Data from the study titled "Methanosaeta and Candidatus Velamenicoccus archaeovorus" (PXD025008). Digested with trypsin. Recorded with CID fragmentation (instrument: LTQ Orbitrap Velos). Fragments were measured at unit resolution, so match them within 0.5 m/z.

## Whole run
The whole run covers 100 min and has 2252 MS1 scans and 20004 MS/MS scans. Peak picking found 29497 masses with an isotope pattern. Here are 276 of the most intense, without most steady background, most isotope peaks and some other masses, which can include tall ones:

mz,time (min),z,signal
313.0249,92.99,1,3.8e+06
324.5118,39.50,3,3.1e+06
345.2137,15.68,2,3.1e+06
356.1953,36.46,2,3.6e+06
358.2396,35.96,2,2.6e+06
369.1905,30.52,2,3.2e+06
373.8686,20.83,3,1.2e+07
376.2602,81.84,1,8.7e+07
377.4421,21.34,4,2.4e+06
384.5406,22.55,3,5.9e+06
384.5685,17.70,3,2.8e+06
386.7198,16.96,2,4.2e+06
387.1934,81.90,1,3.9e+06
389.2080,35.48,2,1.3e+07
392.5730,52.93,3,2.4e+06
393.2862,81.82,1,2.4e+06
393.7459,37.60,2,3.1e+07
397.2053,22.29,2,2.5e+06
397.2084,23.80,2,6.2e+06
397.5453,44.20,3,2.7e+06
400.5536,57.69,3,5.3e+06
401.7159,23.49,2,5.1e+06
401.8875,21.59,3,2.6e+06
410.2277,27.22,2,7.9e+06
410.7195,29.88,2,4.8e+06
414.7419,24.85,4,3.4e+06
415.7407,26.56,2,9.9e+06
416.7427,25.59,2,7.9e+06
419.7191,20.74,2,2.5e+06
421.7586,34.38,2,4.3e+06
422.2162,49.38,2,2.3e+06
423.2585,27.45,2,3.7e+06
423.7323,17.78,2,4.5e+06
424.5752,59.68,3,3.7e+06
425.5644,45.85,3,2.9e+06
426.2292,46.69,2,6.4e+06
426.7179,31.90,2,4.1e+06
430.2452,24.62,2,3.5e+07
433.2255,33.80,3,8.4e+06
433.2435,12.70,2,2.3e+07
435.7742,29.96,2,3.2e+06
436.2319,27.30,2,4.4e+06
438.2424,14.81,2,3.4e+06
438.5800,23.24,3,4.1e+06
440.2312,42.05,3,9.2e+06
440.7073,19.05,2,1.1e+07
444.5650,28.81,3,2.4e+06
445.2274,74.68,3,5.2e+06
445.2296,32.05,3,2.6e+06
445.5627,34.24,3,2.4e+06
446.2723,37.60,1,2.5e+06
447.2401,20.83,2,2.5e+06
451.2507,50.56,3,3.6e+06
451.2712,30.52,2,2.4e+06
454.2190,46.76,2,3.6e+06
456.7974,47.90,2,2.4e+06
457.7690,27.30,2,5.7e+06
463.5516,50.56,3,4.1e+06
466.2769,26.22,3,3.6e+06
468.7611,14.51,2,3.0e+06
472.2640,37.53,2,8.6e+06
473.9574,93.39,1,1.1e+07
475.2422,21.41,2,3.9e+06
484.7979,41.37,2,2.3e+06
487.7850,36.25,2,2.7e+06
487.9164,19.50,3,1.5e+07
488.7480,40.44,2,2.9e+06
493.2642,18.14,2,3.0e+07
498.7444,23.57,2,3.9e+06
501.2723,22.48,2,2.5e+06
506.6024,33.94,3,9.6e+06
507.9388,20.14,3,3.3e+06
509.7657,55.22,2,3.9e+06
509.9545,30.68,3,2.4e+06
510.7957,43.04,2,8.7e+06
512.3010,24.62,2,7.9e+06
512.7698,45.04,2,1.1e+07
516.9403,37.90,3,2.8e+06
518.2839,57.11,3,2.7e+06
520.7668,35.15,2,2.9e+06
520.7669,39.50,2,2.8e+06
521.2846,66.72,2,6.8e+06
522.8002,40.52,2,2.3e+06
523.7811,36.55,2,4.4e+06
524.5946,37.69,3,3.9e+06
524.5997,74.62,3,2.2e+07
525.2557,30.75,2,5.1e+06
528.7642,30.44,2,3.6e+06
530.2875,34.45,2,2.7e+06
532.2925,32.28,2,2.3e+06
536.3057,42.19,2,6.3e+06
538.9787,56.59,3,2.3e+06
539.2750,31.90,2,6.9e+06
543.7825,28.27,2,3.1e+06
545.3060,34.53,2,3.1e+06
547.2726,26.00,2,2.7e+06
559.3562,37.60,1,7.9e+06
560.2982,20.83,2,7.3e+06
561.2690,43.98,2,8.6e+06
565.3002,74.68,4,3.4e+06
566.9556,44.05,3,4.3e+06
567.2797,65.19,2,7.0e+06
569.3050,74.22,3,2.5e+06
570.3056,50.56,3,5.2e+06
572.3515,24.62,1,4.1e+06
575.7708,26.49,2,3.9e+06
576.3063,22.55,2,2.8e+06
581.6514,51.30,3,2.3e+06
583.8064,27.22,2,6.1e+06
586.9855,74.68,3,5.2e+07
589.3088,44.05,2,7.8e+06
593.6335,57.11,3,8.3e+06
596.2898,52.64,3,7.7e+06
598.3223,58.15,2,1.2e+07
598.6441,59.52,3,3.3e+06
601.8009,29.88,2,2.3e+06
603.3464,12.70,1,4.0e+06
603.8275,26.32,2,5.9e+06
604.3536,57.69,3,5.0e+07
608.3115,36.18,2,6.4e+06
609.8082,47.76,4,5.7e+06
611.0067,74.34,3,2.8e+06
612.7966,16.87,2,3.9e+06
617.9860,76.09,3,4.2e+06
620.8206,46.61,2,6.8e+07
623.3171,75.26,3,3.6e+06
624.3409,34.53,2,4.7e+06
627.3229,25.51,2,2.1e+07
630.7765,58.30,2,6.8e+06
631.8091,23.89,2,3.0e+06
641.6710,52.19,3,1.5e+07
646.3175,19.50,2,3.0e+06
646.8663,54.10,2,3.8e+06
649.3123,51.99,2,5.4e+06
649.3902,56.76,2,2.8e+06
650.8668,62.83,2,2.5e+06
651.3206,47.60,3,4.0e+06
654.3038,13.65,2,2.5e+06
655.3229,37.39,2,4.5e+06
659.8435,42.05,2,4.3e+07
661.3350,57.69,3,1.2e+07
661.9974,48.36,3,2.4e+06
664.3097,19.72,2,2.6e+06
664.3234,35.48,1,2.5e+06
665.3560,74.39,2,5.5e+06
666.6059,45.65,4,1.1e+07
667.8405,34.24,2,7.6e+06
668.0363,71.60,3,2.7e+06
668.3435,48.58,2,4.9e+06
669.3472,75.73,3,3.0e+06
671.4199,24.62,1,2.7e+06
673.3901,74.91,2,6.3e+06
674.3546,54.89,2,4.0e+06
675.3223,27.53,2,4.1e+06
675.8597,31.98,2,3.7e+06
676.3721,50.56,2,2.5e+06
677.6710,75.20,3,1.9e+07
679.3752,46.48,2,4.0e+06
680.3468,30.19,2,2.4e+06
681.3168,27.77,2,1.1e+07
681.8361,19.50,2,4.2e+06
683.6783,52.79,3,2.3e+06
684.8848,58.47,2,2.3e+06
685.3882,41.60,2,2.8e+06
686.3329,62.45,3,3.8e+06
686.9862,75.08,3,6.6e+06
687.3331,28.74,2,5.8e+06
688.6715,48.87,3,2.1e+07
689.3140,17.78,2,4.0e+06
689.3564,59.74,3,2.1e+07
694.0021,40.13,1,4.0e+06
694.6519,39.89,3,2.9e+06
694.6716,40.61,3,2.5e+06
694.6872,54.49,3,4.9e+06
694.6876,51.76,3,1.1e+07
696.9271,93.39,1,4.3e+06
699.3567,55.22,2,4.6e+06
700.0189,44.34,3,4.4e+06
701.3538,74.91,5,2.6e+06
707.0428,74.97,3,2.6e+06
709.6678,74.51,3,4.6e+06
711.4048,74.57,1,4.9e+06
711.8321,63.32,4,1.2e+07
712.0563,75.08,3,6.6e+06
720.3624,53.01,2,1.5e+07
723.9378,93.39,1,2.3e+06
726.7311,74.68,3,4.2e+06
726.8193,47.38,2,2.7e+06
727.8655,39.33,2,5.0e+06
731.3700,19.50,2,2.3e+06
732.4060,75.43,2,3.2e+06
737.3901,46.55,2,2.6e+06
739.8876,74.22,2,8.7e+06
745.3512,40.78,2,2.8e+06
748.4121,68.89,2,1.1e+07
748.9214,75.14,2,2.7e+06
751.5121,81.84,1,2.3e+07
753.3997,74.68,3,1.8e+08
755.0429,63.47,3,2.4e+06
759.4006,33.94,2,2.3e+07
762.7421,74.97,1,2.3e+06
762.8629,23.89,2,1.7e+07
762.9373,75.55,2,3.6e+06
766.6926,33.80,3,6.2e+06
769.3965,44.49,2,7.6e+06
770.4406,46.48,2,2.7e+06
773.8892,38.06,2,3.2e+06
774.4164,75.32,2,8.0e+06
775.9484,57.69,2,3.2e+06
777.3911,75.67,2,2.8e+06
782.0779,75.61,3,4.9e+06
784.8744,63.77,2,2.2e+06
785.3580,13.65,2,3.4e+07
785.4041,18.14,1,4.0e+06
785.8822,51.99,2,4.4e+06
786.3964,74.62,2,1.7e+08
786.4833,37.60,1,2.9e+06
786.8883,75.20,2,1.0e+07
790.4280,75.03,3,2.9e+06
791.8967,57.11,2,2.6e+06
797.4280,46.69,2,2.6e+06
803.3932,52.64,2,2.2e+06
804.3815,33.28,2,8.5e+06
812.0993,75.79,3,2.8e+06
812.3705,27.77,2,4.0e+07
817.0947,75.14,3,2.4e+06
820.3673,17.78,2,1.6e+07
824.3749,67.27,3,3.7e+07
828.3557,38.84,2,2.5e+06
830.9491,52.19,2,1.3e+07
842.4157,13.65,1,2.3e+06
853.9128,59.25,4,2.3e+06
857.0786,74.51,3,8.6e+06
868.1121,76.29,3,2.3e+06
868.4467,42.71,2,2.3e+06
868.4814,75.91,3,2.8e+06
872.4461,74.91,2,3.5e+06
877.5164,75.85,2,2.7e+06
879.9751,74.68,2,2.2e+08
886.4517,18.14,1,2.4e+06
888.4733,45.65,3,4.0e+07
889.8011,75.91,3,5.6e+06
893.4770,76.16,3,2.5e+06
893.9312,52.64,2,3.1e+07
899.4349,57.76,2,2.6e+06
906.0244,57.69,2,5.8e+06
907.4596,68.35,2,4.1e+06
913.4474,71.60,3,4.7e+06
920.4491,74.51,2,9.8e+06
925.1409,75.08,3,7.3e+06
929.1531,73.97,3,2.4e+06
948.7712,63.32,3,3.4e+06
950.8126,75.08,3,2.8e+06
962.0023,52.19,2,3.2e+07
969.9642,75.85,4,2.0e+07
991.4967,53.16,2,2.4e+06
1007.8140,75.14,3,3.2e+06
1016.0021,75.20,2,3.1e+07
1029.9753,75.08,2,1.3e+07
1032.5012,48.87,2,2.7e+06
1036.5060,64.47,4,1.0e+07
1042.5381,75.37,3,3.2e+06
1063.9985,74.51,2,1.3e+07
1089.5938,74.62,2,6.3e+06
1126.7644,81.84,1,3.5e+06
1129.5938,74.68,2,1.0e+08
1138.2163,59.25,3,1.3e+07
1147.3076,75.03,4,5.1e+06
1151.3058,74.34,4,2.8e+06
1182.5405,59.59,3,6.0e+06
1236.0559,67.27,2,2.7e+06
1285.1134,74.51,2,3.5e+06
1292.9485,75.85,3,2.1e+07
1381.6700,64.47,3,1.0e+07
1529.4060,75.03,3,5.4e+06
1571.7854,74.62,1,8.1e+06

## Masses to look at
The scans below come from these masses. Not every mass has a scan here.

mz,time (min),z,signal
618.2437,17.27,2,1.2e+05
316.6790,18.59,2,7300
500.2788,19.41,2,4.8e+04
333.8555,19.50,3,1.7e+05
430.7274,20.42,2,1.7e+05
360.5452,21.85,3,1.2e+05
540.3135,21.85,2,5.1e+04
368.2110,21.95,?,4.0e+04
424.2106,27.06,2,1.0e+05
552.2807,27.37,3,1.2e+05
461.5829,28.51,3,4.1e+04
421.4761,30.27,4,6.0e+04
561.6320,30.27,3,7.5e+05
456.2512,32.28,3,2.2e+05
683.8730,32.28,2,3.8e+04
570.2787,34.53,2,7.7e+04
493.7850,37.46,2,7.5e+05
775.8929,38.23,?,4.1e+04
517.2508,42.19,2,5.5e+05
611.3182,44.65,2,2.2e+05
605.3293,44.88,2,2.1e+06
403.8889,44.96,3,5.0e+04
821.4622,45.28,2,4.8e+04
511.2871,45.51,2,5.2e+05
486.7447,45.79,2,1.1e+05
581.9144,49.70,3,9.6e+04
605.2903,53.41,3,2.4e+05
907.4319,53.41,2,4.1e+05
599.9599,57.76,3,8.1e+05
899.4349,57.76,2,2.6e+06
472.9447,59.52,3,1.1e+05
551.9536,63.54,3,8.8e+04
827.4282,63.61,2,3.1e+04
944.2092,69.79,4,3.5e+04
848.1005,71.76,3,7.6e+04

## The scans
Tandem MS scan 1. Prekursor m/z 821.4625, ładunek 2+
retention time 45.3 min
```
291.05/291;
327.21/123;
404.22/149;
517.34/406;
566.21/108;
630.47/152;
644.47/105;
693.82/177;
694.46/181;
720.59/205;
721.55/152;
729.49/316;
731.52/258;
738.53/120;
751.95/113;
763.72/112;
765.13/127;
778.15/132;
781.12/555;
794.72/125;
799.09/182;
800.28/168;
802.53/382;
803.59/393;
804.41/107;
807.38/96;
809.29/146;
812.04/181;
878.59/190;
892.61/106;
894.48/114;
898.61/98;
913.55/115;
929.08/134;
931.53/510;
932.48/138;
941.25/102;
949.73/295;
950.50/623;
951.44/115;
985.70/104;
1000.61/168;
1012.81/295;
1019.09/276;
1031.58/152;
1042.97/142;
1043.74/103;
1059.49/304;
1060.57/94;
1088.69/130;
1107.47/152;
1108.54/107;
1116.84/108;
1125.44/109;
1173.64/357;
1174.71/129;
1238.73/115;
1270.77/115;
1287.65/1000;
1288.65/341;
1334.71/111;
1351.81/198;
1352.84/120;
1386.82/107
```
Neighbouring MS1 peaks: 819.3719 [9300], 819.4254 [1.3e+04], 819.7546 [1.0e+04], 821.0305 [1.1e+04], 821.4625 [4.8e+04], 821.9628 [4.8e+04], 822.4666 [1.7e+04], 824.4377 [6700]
Peaks accounted for: {"y3": 291.05, "a4": 327.21, "y4": 404.22, "y5": 517.34, "b6-17": 566.21, "y6": 630.47, "y12^2": 644.47, "y14^2": 729.49, "y7": 731.52, "y15^2": 765.13, "y8": 802.53, "b9-17": 894.48, "y9-18": 913.55, "y9": 931.53, "y9 13C": 932.48, "y10": 1059.49, "y10 13C": 1060.57, "b11": 1125.44, "y11": 1173.64, "y11 13C": 1174.71, "b12": 1238.73, "y12": 1287.65, "y12 13C": 1288.65, "b13-17": 1334.71, "b13": 1351.81, "b13 13C": 1352.84, "y13": 1386.82}
Proposed peptide: IAAVNNQEATILIGSK - 0.99

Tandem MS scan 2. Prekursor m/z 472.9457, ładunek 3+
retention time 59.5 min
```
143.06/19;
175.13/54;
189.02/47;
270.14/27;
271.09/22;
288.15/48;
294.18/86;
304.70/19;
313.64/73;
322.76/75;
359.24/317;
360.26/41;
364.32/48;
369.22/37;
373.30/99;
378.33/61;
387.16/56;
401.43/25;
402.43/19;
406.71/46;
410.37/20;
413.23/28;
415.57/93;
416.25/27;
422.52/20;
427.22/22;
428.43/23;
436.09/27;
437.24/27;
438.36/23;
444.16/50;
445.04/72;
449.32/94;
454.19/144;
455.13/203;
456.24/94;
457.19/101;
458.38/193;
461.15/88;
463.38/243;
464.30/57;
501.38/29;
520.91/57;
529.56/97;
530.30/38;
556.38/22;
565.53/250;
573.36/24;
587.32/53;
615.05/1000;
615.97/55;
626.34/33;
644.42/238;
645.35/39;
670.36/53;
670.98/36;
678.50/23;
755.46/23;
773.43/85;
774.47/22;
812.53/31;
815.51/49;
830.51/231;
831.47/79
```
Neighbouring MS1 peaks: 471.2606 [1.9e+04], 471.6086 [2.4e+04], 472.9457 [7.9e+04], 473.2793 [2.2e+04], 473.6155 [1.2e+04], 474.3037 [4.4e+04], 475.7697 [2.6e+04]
Peaks accounted for: {"y1": 175.13, "b2": 189.02, "y5^2": 294.18, "y6^2": 322.76, "y3": 359.24, "y3 13C": 360.26, "b8^2": 415.57, "b4": 416.25, "y4-17": 457.19, "b9-18^2": 463.38, "y10^2 or b11^2": 565.53, "y5": 587.32, "y11^2": 615.05, "y6": 644.42, "y6 13C": 645.35, "b7-18": 755.46, "b7 or y7-18": 773.43, "b8-18": 812.53, "b8": 830.51, "b8 13C": 831.47}
Proposed peptide: STVKLPFGIDALR - 0.99

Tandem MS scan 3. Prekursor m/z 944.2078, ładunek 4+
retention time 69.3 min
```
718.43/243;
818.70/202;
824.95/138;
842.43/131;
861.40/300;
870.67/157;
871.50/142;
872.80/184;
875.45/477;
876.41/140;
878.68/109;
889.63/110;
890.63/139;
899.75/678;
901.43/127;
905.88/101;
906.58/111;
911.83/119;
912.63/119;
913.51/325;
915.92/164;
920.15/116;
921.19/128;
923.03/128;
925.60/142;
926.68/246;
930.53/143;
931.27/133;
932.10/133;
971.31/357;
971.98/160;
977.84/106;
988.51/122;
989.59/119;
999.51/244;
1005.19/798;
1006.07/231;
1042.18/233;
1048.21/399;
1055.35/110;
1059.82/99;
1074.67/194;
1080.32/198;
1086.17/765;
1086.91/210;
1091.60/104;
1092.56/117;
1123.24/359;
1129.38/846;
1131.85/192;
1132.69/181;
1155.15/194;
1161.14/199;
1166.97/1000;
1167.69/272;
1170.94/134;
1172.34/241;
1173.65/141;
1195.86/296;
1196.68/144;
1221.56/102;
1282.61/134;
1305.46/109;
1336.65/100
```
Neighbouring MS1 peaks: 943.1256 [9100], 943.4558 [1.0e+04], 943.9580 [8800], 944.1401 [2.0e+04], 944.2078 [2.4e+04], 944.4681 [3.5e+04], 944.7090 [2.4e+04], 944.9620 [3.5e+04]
Peaks accounted for: -
Proposed peptide: unidentified

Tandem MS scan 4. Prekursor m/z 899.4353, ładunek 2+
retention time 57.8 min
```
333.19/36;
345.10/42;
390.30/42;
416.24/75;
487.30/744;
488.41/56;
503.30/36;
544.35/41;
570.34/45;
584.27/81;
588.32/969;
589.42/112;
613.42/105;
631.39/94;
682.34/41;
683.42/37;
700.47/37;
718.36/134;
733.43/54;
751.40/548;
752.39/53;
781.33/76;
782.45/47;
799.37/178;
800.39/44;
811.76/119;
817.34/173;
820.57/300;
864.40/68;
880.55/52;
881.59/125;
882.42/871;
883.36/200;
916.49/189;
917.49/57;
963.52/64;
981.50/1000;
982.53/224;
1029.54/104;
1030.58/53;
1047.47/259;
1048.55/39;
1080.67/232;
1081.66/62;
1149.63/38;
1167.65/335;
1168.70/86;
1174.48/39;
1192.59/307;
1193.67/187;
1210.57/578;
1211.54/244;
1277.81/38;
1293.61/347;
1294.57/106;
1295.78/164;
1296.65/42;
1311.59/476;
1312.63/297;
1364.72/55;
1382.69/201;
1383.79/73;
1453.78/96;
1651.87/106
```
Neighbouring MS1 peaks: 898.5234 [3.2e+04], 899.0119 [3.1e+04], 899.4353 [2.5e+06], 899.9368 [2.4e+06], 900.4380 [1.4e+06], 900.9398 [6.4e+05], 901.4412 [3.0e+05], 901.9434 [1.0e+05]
Peaks accounted for: {"y2": 333.19, "b3": 345.10, "y3": 390.30, "b4": 416.24, "y4": 487.30, "y4 13C": 488.41, "b5": 503.30, "y5-18": 570.34, "y10^2": 584.27, "y5": 588.32, "y5 13C": 589.42, "b6-18": 613.42, "b6": 631.39, "b7-18": 700.47, "b7": 718.36, "y6-18": 733.43, "y6": 751.40, "y6 13C": 752.39, "b8-18": 799.37, "b8": 817.34, "y14^2": 820.57, "y7-18": 864.40, "y7": 882.42, "y7 13C": 883.36, "b9": 916.49, "b9 13C": 917.49, "y8-18": 963.52, "y8": 981.50, "y8 13C": 982.53, "b10-18": 1029.54, "b10": 1047.47, "b10 13C": 1048.55, "y9": 1080.67, "y9 13C": 1081.66, "y10-18": 1149.63, "y10": 1167.65, "y10 13C": 1168.70, "b11-18": 1192.59, "b11-18 13C": 1193.67, "b11": 1210.57, "b11 13C": 1211.54, "b12-18": 1293.61, "y11": 1295.78, "y11 13C": 1296.65, "b12": 1311.59, "b12 13C": 1312.63, "y12-18": 1364.72, "y12": 1382.69, "y12 13C": 1383.79, "y13": 1453.78, "b15": 1651.87}
Proposed peptide: SAWASQSVVMYTPGWK - 0.99

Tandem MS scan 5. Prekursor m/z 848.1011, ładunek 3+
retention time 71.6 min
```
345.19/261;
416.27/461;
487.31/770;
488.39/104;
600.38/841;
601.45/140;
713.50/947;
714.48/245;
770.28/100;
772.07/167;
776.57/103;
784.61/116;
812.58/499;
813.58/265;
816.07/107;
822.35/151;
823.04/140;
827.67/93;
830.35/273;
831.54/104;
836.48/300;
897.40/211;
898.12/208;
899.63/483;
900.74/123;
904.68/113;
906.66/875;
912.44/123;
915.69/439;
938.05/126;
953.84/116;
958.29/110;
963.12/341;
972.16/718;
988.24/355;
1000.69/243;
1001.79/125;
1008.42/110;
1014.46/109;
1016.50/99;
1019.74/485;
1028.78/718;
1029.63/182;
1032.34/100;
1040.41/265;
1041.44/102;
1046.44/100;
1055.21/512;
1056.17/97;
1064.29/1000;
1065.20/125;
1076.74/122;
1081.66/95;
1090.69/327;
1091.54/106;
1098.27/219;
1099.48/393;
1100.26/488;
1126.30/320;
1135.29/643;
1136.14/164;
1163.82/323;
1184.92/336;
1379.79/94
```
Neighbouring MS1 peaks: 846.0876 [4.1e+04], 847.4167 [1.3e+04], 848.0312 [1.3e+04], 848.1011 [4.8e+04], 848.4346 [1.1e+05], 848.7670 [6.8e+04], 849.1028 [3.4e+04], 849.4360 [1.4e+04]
Peaks accounted for: {"y3": 345.19, "y4": 416.27, "y5": 487.31, "y5 13C": 488.39, "y6": 600.38, "y6 13C": 601.45, "y7": 713.50, "y7 13C": 714.48, "b13^2": 772.07, "y8": 812.58, "y8 13C": 813.58, "y15^2": 816.07, "b14^2": 822.35, "y9": 899.63, "y9 13C": 900.74, "b16-18^2": 906.66, "b8": 912.44, "b16^2": 915.69, "b17-18^2": 963.12, "b17^2": 972.16, "y18^2": 988.24, "y10": 1000.69, "y10 13C": 1001.79, "b18-18^2": 1019.74, "b18^2": 1028.78, "b9": 1040.41, "b9 13C": 1041.44, "b19-18^2": 1055.21, "b19^2": 1064.29, "b20-18^2": 1090.69, "y20^2": 1098.27, "b20^2": 1099.48, "b21-18^2": 1126.30, "b21^2": 1135.29, "y21^2": 1163.82, "b22^2": 1184.92}
Proposed peptide: SEMGYTDQKPLEYTSVILAAAVR - 0.99

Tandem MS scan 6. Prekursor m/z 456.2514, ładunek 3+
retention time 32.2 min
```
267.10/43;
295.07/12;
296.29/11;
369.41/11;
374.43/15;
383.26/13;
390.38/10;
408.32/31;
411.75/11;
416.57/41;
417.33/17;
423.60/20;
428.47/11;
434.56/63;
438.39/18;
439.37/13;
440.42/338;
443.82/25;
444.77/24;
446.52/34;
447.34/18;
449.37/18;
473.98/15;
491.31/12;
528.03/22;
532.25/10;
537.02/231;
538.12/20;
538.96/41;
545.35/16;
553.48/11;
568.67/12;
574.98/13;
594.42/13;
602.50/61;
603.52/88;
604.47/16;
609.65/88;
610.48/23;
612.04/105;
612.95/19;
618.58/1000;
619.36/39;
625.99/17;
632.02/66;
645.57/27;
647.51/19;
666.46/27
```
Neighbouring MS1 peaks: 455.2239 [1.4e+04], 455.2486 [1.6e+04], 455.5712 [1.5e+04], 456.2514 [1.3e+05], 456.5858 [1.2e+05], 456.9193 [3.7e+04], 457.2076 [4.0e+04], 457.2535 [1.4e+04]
Peaks accounted for: {"a2": 267.10, "y4-18": 440.42, "y10^2": 537.02, "y11-18^2 or y11-17^2": 609.65, "y11^2": 618.58}
Proposed peptide: MYKVNEGSLVVK - 0.99

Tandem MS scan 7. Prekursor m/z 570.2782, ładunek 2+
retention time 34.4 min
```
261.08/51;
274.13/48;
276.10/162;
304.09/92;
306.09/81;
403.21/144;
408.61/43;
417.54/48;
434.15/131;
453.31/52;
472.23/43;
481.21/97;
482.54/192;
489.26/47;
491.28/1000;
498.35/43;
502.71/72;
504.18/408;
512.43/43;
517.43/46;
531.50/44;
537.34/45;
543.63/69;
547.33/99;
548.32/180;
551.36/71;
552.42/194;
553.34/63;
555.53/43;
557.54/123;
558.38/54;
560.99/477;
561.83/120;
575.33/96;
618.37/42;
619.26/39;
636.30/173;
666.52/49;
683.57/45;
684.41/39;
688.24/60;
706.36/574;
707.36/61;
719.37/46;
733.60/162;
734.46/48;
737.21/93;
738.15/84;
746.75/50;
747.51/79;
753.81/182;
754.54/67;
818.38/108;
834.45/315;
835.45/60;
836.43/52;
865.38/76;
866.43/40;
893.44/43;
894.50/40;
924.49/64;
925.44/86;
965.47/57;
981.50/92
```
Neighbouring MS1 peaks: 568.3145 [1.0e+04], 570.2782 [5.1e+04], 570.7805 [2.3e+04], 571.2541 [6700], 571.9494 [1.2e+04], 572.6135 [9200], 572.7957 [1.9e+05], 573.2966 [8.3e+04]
Peaks accounted for: {"y2": 304.09, "b3": 306.09, "y3": 403.21, "b4": 434.15, "y8^2": 491.28, "y4": 504.18, "parent-18^2": 560.99, "y5": 575.33, "b6": 636.30, "y6-18": 688.24, "y6": 706.36, "y6 13C": 707.36, "b7-18": 719.37, "b7": 737.21, "b8-18": 818.38, "y7": 834.45, "y7 13C": 835.45, "b8": 836.43, "b9": 965.47, "y8": 981.50}
Proposed peptide: SAFQMATVER - 0.99

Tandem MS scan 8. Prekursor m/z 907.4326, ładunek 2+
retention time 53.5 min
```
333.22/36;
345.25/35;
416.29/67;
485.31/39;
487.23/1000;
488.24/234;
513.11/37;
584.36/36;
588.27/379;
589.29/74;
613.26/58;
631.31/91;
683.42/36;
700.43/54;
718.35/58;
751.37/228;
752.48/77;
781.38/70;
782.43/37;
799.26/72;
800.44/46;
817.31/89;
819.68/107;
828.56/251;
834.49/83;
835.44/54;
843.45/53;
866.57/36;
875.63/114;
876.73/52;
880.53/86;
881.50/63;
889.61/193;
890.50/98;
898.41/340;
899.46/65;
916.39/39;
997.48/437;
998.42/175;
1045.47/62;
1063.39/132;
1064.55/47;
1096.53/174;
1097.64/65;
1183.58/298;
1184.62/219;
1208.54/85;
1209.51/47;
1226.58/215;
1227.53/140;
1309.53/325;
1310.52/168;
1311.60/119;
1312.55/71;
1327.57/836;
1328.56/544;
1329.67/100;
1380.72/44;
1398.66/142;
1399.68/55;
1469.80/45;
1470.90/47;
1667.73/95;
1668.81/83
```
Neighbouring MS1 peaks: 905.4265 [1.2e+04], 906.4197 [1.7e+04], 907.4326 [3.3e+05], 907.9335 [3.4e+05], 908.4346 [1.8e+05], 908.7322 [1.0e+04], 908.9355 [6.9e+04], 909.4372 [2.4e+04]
Compared with scan 4, this peptide measures about 15.99 Da heavier. Shared peaks include scan 4's b6, b7, b8, b9, y2, y4, y5 and y6. Shifted by that mass: scan 4's b10 to 1063.39, b11 to 1226.58, b12 to 1327.57, b15 to 1667.73, y8 to 997.48.
Peaks accounted for: {"y2": 333.22, "b3": 345.25, "b4": 416.29, "b5-18": 485.31, "y4": 487.23, "y4 13C": 488.24, "y5": 588.27, "y5 13C": 589.29, "b6-18": 613.26, "b6": 631.31, "b7": 718.35, "y6": 751.37, "y6 13C": 752.48, "b8-18": 799.26, "b8": 817.31, "y14^2": 828.56, "b9": 916.39, "y8": 997.48, "y8 13C": 998.42, "b10-18": 1045.47, "b10": 1063.39, "b10 13C": 1064.55, "y9": 1096.53, "y9 13C": 1097.64, "y10": 1183.58, "y10 13C": 1184.62, "b11-18": 1208.54, "b11": 1226.58, "b11 13C": 1227.53, "b12-18": 1309.53, "y11": 1311.60, "y11 13C": 1312.55, "b12": 1327.57, "b12 13C": 1328.56, "y12-18": 1380.72, "y12": 1398.66, "y12 13C": 1399.68, "y13": 1469.80, "y13 13C": 1470.90, "b15": 1667.73, "b15 13C": 1668.81}
Proposed peptide: SAWASQSVVM[Oxidation]YTPGWK - 0.99

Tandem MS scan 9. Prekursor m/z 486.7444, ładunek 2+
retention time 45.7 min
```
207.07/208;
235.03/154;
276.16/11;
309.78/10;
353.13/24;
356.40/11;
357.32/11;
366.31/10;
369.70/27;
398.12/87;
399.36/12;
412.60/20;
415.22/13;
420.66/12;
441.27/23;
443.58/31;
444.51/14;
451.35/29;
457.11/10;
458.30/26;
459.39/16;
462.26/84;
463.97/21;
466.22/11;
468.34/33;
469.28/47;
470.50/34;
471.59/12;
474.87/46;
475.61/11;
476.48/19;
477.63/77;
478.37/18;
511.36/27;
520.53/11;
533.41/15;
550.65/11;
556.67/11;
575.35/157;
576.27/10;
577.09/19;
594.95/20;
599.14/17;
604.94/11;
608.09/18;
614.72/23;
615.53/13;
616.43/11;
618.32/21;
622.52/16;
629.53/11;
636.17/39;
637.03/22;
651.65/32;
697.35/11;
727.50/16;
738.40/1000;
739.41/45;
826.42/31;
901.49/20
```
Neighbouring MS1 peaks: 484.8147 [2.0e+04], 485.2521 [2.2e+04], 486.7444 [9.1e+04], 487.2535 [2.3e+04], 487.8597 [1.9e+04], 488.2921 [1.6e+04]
Peaks accounted for: {"a2": 207.07, "b2": 235.03, "y5^2": 369.70, "b3": 398.12, "y6^2": 451.35, "y3": 462.26, "b4": 511.36, "y4": 575.35, "y4 13C": 576.27, "y5": 738.40, "y5 13C": 739.41, "b6": 826.42}
Proposed peptide: AYYLWEK - 0.99

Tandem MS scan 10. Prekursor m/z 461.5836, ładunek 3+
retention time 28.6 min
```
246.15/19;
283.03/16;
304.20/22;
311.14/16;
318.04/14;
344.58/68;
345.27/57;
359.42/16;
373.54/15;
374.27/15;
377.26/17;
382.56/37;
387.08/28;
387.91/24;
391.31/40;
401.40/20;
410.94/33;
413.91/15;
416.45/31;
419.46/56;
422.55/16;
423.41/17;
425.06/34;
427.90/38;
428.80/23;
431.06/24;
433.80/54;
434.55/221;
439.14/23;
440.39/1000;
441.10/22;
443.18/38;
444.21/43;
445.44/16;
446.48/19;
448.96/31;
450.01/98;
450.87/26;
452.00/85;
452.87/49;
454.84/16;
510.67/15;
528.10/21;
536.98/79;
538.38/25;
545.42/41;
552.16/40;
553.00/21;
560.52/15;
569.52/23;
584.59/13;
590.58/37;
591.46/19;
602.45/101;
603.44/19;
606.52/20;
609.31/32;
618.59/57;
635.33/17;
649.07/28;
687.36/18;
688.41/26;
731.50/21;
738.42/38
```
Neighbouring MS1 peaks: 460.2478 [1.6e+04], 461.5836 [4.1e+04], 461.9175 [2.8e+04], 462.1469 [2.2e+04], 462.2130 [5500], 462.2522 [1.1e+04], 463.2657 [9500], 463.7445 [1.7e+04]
Peaks accounted for: {"y3": 345.27, "b3": 439.14, "y4-18": 440.39, "b4": 538.38, "y5": 545.42, "y6": 602.45, "y6 13C": 603.44, "y7": 731.50}
Proposed peptide: M[Oxidation]YKVNEGSLVVK - 0.99

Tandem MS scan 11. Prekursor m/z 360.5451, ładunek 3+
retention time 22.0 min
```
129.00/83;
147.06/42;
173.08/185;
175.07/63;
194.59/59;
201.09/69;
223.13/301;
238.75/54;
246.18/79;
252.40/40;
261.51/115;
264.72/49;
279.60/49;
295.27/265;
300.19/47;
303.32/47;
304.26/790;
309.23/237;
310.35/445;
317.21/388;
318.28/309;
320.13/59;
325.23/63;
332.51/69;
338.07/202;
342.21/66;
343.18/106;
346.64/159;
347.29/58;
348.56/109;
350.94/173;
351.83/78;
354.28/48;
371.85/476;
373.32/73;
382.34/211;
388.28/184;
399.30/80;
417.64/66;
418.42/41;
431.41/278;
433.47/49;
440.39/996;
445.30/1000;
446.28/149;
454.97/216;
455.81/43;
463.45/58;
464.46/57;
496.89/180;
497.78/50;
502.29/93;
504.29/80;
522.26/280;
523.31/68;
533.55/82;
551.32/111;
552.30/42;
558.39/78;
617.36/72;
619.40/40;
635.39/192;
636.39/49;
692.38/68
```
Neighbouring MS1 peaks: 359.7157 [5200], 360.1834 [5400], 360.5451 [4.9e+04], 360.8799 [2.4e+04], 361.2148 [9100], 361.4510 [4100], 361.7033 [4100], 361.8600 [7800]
Peaks accounted for: {"y1": 147.06, "a2": 173.08, "b2": 201.09, "y5^2": 223.13, "y2": 246.18, "b5^2": 261.51, "y3-17": 300.19, "b6-18^2": 309.23, "y3": 317.21, "b3-18": 320.13, "b7^2": 346.64, "y8^2": 371.85, "b8^2": 382.34, "y4": 388.28, "y9-18^2": 431.41, "y9^2": 440.39, "y5": 445.30, "y5 13C": 446.28, "y10^2": 496.89, "b5-18": 504.29, "b5": 522.26, "b5 13C": 523.31, "y6": 558.39, "b6-18": 617.36, "b6": 635.39, "b6 13C": 636.39, "b7": 692.38}
Proposed peptide: SIHPSLGAAVK - 0.99

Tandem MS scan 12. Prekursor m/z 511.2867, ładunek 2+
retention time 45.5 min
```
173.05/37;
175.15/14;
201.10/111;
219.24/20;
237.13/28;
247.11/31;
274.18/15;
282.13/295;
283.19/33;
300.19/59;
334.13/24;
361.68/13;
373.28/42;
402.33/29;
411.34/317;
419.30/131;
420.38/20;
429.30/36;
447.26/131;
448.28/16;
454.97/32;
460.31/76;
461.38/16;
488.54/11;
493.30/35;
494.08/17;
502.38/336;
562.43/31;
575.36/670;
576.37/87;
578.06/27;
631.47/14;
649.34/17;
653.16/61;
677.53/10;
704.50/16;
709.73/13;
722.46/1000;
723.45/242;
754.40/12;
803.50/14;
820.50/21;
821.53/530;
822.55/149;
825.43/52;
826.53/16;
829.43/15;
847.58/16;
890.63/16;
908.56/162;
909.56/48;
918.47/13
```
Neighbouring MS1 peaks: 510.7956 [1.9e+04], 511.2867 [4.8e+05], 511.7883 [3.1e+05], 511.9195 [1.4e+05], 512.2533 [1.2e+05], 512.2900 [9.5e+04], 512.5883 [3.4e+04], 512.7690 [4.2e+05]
Peaks accounted for: {"a2": 173.05, "y1": 175.15, "b2": 201.10, "y2": 274.18, "b3-18": 282.13, "b3": 300.19, "y3": 373.28, "y7-18^2": 402.33, "y7^2": 411.34, "a4": 419.30, "b4-18": 429.30, "b4": 447.26, "b4 13C": 448.28, "y8^2": 454.97, "y4": 460.31, "y4 13C": 461.38, "parent-18^2": 502.38, "b5": 562.43, "y5": 575.36, "y5 13C": 576.37, "b6": 649.34, "y6": 722.46, "y6 13C": 723.45, "y7": 821.53, "y7 13C": 822.55, "y8": 908.56, "y8 13C": 909.56}
Proposed peptide: ISVFN[Deamidated]SVVR - 0.95

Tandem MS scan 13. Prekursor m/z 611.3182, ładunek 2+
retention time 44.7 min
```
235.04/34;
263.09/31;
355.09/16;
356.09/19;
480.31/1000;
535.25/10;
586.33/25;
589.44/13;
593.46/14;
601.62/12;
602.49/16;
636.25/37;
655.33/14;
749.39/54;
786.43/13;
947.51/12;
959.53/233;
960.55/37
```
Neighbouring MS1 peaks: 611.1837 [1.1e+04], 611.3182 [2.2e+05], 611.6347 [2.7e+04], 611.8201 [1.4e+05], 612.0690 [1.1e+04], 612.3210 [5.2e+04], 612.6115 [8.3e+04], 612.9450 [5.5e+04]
Peaks accounted for: {"a2": 235.04, "b2": 263.09, "y9^2": 480.31, "b5": 586.33, "y6": 636.25, "y7": 749.39, "y9": 959.53, "y9 13C": 960.55}
Proposed peptide: YVPIITDGGMR - 0.90

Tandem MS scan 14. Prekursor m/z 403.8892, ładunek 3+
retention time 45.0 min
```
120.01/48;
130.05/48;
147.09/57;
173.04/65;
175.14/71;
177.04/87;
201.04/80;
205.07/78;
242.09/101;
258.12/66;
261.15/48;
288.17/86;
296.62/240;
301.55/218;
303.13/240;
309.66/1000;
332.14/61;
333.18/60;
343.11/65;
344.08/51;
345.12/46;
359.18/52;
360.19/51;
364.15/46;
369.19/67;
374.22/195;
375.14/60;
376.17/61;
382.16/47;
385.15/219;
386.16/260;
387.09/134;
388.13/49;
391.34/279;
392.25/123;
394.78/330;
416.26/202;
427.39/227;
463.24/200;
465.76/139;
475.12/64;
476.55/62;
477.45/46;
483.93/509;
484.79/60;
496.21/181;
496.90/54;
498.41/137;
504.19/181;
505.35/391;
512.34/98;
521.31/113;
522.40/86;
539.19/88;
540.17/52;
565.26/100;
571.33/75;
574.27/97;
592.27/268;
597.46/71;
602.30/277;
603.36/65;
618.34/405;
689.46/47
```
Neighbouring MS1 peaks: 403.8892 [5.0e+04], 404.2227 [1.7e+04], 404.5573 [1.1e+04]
Peaks accounted for: {"F immonium": 120.01, "y1-17": 130.05, "y1": 147.09, "b2": 201.04, "y2": 261.15, "b5^2": 296.62, "y5^2": 309.66, "b3": 364.15, "y3": 374.22, "y3 13C": 375.14, "b4": 463.24, "y8^2": 505.35, "y4": 521.31, "b5-18": 574.27, "b5": 592.27, "y5": 618.34, "b6": 689.46}
Proposed peptide: TVYVEPFINK - 0.99

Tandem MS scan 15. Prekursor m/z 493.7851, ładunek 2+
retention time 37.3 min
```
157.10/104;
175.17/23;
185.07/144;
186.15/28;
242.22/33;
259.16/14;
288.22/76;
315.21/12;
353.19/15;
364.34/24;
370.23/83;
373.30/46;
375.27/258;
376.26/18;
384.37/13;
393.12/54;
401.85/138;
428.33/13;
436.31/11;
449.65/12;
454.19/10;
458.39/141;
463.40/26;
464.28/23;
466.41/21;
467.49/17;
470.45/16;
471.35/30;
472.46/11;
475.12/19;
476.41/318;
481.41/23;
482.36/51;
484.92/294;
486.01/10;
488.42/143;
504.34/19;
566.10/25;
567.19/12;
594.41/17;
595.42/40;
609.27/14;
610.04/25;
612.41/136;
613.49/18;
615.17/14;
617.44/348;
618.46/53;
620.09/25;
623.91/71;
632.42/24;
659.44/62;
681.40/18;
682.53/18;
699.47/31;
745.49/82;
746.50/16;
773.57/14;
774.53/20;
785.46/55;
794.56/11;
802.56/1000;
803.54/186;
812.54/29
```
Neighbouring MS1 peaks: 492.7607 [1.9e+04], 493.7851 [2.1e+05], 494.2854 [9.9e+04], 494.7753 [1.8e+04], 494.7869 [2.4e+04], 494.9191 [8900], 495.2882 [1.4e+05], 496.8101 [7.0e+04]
Peaks accounted for: {"a2 or y1-18": 157.10, "y1": 175.17, "b2": 185.07, "b3": 242.22, "y2": 288.22, "b4": 370.23, "y6^2": 373.30, "y3": 375.27, "y3 13C": 376.26, "y7^2": 401.85, "y8^2": 458.39, "b5-18": 481.41, "b5-17": 482.36, "parent-18^2": 484.92, "y4": 488.42, "b6-17": 595.42, "b6": 612.41, "b6 13C": 613.49, "y5": 617.44, "y5 13C": 618.46, "b7": 699.47, "y6": 745.49, "y6 13C": 746.50, "y7-17": 785.46, "y7": 802.56, "y7 13C": 803.54, "b8": 812.54}
Proposed peptide: ALGQELSLR - 0.99

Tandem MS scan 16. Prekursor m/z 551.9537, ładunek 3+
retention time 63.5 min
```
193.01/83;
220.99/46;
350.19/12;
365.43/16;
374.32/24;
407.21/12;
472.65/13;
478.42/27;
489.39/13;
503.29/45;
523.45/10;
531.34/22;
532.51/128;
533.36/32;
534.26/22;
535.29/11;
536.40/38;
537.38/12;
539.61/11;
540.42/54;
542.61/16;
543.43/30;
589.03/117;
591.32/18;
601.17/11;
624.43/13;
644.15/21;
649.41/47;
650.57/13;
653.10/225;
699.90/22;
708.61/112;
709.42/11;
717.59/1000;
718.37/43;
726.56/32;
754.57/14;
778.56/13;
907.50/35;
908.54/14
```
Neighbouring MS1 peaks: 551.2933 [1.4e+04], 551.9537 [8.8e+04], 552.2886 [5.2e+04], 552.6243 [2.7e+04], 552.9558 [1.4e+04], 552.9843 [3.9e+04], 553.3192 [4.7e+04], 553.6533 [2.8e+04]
Peaks accounted for: {"a2": 193.01, "b2": 220.99, "b6^2": 374.32, "b8^2": 503.29, "y8^2": 532.51, "y4": 536.40, "y4 13C": 537.38, "y9^2": 589.03, "y5": 649.41, "y5 13C": 650.57, "y10^2": 653.10, "y11-18^2": 708.61, "y11^2": 717.59, "y7": 907.50, "y7 13C": 908.54}
Proposed peptide: GYEQLREELEFLK - 0.99

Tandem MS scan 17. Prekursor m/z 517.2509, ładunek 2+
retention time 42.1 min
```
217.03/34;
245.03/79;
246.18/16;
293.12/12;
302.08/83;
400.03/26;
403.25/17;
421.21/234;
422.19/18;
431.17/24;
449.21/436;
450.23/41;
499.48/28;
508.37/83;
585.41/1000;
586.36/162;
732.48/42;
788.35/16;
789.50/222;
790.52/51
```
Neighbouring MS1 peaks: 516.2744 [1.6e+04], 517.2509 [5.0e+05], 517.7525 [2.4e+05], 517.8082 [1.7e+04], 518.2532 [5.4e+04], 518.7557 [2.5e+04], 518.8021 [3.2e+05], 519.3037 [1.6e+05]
Peaks accounted for: {"a2": 217.03, "b2": 245.03, "y2": 246.18, "b3": 302.08, "a4": 421.21, "b4-18": 431.17, "b4": 449.21, "b4 13C": 450.23, "parent-18^2": 508.37, "y5": 585.41, "y5 13C": 586.36, "y6": 732.48, "b7": 788.35, "y7": 789.50, "y7 13C": 790.52}
Proposed peptide: DEGFPEIAR - 0.99

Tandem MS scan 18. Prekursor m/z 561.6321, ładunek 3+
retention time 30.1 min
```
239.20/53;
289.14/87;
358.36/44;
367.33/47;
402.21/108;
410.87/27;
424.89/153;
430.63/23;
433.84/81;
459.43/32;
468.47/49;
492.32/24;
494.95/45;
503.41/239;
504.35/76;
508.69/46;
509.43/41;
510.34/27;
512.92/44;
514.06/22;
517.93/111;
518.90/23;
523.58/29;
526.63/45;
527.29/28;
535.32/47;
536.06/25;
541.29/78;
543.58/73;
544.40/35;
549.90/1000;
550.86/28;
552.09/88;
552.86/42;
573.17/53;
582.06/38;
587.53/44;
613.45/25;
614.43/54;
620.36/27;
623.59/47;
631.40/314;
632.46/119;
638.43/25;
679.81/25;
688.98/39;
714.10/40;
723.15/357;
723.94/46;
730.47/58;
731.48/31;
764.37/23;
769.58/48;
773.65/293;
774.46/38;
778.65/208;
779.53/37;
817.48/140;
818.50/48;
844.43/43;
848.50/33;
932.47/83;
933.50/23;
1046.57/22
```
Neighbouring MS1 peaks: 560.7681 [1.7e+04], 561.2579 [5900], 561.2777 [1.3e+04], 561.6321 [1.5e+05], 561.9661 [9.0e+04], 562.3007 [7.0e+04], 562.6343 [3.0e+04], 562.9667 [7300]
Peaks accounted for: {"b2": 239.20, "y3": 289.14, "y4": 402.21, "b8-18^2": 424.89, "b8^2": 433.84, "y5": 503.41, "y5 13C": 504.35, "b10-18^2": 517.93, "y11^2": 587.53, "b6-18": 620.36, "y6": 631.40, "y6 13C": 632.46, "b6": 638.43, "y14^2": 723.15, "y7": 730.47, "y7 13C": 731.48, "y15^2": 773.65, "y8": 817.48, "y8 13C": 818.50, "b8-18": 848.50, "y9": 932.47, "y9 13C": 933.50}
Proposed peptide: HTGVDKLDSVQTIGGR - 0.99

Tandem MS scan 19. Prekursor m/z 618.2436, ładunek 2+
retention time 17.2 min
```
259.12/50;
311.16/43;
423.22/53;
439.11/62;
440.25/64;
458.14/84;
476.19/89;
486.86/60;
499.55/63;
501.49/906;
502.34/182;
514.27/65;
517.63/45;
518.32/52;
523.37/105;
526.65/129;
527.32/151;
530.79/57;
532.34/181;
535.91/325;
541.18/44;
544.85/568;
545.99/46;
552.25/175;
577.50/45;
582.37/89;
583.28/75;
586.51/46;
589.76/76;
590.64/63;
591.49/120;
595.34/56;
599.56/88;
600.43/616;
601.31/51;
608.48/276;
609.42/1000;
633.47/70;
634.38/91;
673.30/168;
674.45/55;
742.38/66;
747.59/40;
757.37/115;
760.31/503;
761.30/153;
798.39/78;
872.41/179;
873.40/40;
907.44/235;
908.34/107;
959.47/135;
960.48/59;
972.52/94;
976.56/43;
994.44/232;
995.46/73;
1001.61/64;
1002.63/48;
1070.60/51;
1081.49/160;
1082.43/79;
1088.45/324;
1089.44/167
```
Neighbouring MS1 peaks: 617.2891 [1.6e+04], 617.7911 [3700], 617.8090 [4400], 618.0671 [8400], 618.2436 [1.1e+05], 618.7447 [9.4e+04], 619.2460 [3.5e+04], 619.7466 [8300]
Peaks accounted for: {"y2-18": 259.12, "b4-18": 311.16, "b5-18": 458.14, "b5": 476.19, "y10-18^2": 532.34, "b11^2": 544.85, "y11^2": 589.76, "parent-18^2": 609.42, "y6": 673.30, "y6 13C": 674.45, "y7-18": 742.38, "b8": 757.37, "y7": 760.31, "y7 13C": 761.30, "b9": 872.41, "b9 13C": 873.40, "y8": 907.44, "y8 13C": 908.34, "b10": 959.47, "b10 13C": 960.48, "y9": 994.44, "y9 13C": 995.46, "b11-18": 1070.60, "y10": 1081.49, "y10 13C": 1082.43, "b11": 1088.45, "b11 13C": 1089.44}
Proposed peptide: GPSSFSGHDSEE - 0.99

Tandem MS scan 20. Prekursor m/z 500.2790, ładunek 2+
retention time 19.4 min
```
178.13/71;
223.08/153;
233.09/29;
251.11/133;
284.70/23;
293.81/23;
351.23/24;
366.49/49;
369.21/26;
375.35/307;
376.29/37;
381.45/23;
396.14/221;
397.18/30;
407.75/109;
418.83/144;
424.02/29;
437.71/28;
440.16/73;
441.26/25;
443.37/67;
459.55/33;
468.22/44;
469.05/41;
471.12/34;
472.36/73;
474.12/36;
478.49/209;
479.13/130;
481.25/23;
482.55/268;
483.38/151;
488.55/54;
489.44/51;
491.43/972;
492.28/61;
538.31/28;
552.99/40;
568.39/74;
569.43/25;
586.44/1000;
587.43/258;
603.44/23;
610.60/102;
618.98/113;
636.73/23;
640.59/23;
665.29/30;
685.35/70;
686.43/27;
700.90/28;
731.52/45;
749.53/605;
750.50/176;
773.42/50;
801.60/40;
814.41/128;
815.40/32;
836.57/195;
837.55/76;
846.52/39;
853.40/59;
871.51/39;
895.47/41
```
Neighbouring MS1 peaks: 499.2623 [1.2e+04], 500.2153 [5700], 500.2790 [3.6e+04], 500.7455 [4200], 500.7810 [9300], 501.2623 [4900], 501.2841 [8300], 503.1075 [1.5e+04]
Peaks accounted for: {"a2": 223.08, "b2-18": 233.09, "b2": 251.11, "y6^2": 375.35, "b3-18": 396.14, "b3-18 13C": 397.18, "y7^2": 418.83, "y4-17": 472.36, "parent-18^2": 491.43, "y5-18": 568.39, "y5": 586.44, "y5 13C": 587.43, "y6-18": 731.52, "y6": 749.53, "y6 13C": 750.50, "y7": 836.57, "y7 13C": 837.55, "b7": 853.40}
Proposed peptide: YSYPLTKK - 0.99

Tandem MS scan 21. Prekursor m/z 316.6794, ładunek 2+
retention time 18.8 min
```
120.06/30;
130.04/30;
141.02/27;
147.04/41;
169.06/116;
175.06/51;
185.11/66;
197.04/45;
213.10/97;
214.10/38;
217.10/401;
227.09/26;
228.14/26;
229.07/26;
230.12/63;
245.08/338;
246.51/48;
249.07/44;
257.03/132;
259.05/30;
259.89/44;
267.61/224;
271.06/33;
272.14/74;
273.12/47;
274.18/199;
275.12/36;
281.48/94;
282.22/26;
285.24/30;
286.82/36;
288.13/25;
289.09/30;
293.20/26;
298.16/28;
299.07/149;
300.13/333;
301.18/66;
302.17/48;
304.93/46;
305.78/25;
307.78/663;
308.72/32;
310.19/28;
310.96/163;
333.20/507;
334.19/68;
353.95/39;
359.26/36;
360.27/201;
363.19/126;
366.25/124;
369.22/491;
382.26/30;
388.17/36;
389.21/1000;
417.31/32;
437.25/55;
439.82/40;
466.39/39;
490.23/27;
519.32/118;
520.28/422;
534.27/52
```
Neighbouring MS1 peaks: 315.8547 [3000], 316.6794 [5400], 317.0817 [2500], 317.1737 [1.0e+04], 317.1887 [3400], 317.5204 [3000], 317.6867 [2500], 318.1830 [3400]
Peaks accounted for: -
Proposed peptide: no confident match

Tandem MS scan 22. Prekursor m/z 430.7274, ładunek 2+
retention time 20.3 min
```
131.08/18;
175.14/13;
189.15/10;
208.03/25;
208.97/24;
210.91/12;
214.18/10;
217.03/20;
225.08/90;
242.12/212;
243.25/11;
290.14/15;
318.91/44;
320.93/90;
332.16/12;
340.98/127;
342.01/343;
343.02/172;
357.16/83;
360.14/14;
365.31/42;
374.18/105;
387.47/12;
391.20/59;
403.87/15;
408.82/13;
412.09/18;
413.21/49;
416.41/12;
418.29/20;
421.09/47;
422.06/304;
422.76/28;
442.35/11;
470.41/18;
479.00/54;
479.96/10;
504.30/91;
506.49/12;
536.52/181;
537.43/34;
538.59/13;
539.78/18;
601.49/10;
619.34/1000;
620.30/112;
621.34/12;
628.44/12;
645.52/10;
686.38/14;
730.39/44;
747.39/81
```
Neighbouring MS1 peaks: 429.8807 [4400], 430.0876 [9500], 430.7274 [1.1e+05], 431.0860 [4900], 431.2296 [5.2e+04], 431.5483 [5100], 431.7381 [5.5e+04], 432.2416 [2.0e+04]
Peaks accounted for: {"b2-17": 225.08, "b2": 242.12, "b3": 357.16, "y6-18^2": 365.31, "y3-17 or y6^2": 374.18, "y3": 391.20, "parent-18^2": 422.06, "y4": 504.30, "y5": 619.34, "y5 13C": 620.30, "y6-17": 730.39, "y6": 747.39}
Proposed peptide: IQDLTDR - 0.99

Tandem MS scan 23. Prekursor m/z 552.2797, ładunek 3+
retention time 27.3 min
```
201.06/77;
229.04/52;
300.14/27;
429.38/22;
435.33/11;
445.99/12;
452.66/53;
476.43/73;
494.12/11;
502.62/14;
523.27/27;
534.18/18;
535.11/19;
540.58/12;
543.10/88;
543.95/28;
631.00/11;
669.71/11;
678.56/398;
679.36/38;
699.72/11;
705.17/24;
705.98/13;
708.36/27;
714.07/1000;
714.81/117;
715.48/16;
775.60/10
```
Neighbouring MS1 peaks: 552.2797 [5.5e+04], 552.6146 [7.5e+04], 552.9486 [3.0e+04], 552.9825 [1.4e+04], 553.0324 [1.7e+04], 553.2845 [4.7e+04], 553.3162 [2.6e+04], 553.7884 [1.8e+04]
Peaks accounted for: {"a2": 201.06, "b2": 229.04, "b3": 300.14, "y12^3": 452.66, "y13^3": 476.43, "y5": 523.27, "y12^2": 678.56, "y13^2": 714.07}
Proposed peptide: DIAPIHTQQQGAGYR - 0.90

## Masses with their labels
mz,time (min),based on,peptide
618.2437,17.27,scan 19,GPSSFSGHDSEE
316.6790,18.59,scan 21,no label
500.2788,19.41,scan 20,YSYPLTKK
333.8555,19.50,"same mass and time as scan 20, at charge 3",YSYPLTKK
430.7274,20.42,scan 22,IQDLTDR
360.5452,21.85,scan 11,SIHPSLGAAVK
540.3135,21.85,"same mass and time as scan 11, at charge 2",SIHPSLGAAVK
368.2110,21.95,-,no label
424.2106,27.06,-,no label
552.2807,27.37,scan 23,DIAPIHTQQQGAGYR
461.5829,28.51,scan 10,M[Oxidation]YKVNEGSLVVK
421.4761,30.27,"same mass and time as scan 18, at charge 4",HTGVDKLDSVQTIGGR
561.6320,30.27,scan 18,HTGVDKLDSVQTIGGR
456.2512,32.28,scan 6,MYKVNEGSLVVK
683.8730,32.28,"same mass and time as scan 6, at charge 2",MYKVNEGSLVVK
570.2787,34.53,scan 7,SAFQMATVER
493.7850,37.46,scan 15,ALGQELSLR
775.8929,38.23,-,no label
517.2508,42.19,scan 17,DEGFPEIAR
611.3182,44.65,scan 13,YVPIITDGGMR
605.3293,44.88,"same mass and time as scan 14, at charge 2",TVYVEPFINK
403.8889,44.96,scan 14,TVYVEPFINK
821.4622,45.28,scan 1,IAAVNNQEATILIGSK
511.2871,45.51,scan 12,ISVFN[Deamidated]SVVR
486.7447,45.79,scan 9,AYYLWEK
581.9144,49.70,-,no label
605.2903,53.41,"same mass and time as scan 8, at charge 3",SAWASQSVVM[Oxidation]YTPGWK
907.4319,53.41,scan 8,SAWASQSVVM[Oxidation]YTPGWK
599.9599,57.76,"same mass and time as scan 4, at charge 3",SAWASQSVVMYTPGWK
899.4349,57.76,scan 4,SAWASQSVVMYTPGWK
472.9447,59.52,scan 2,STVKLPFGIDALR
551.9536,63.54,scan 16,GYEQLREELEFLK
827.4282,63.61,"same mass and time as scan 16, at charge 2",GYEQLREELEFLK
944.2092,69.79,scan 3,no label
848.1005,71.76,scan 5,SEMGYTDQKPLEYTSVILAAAVR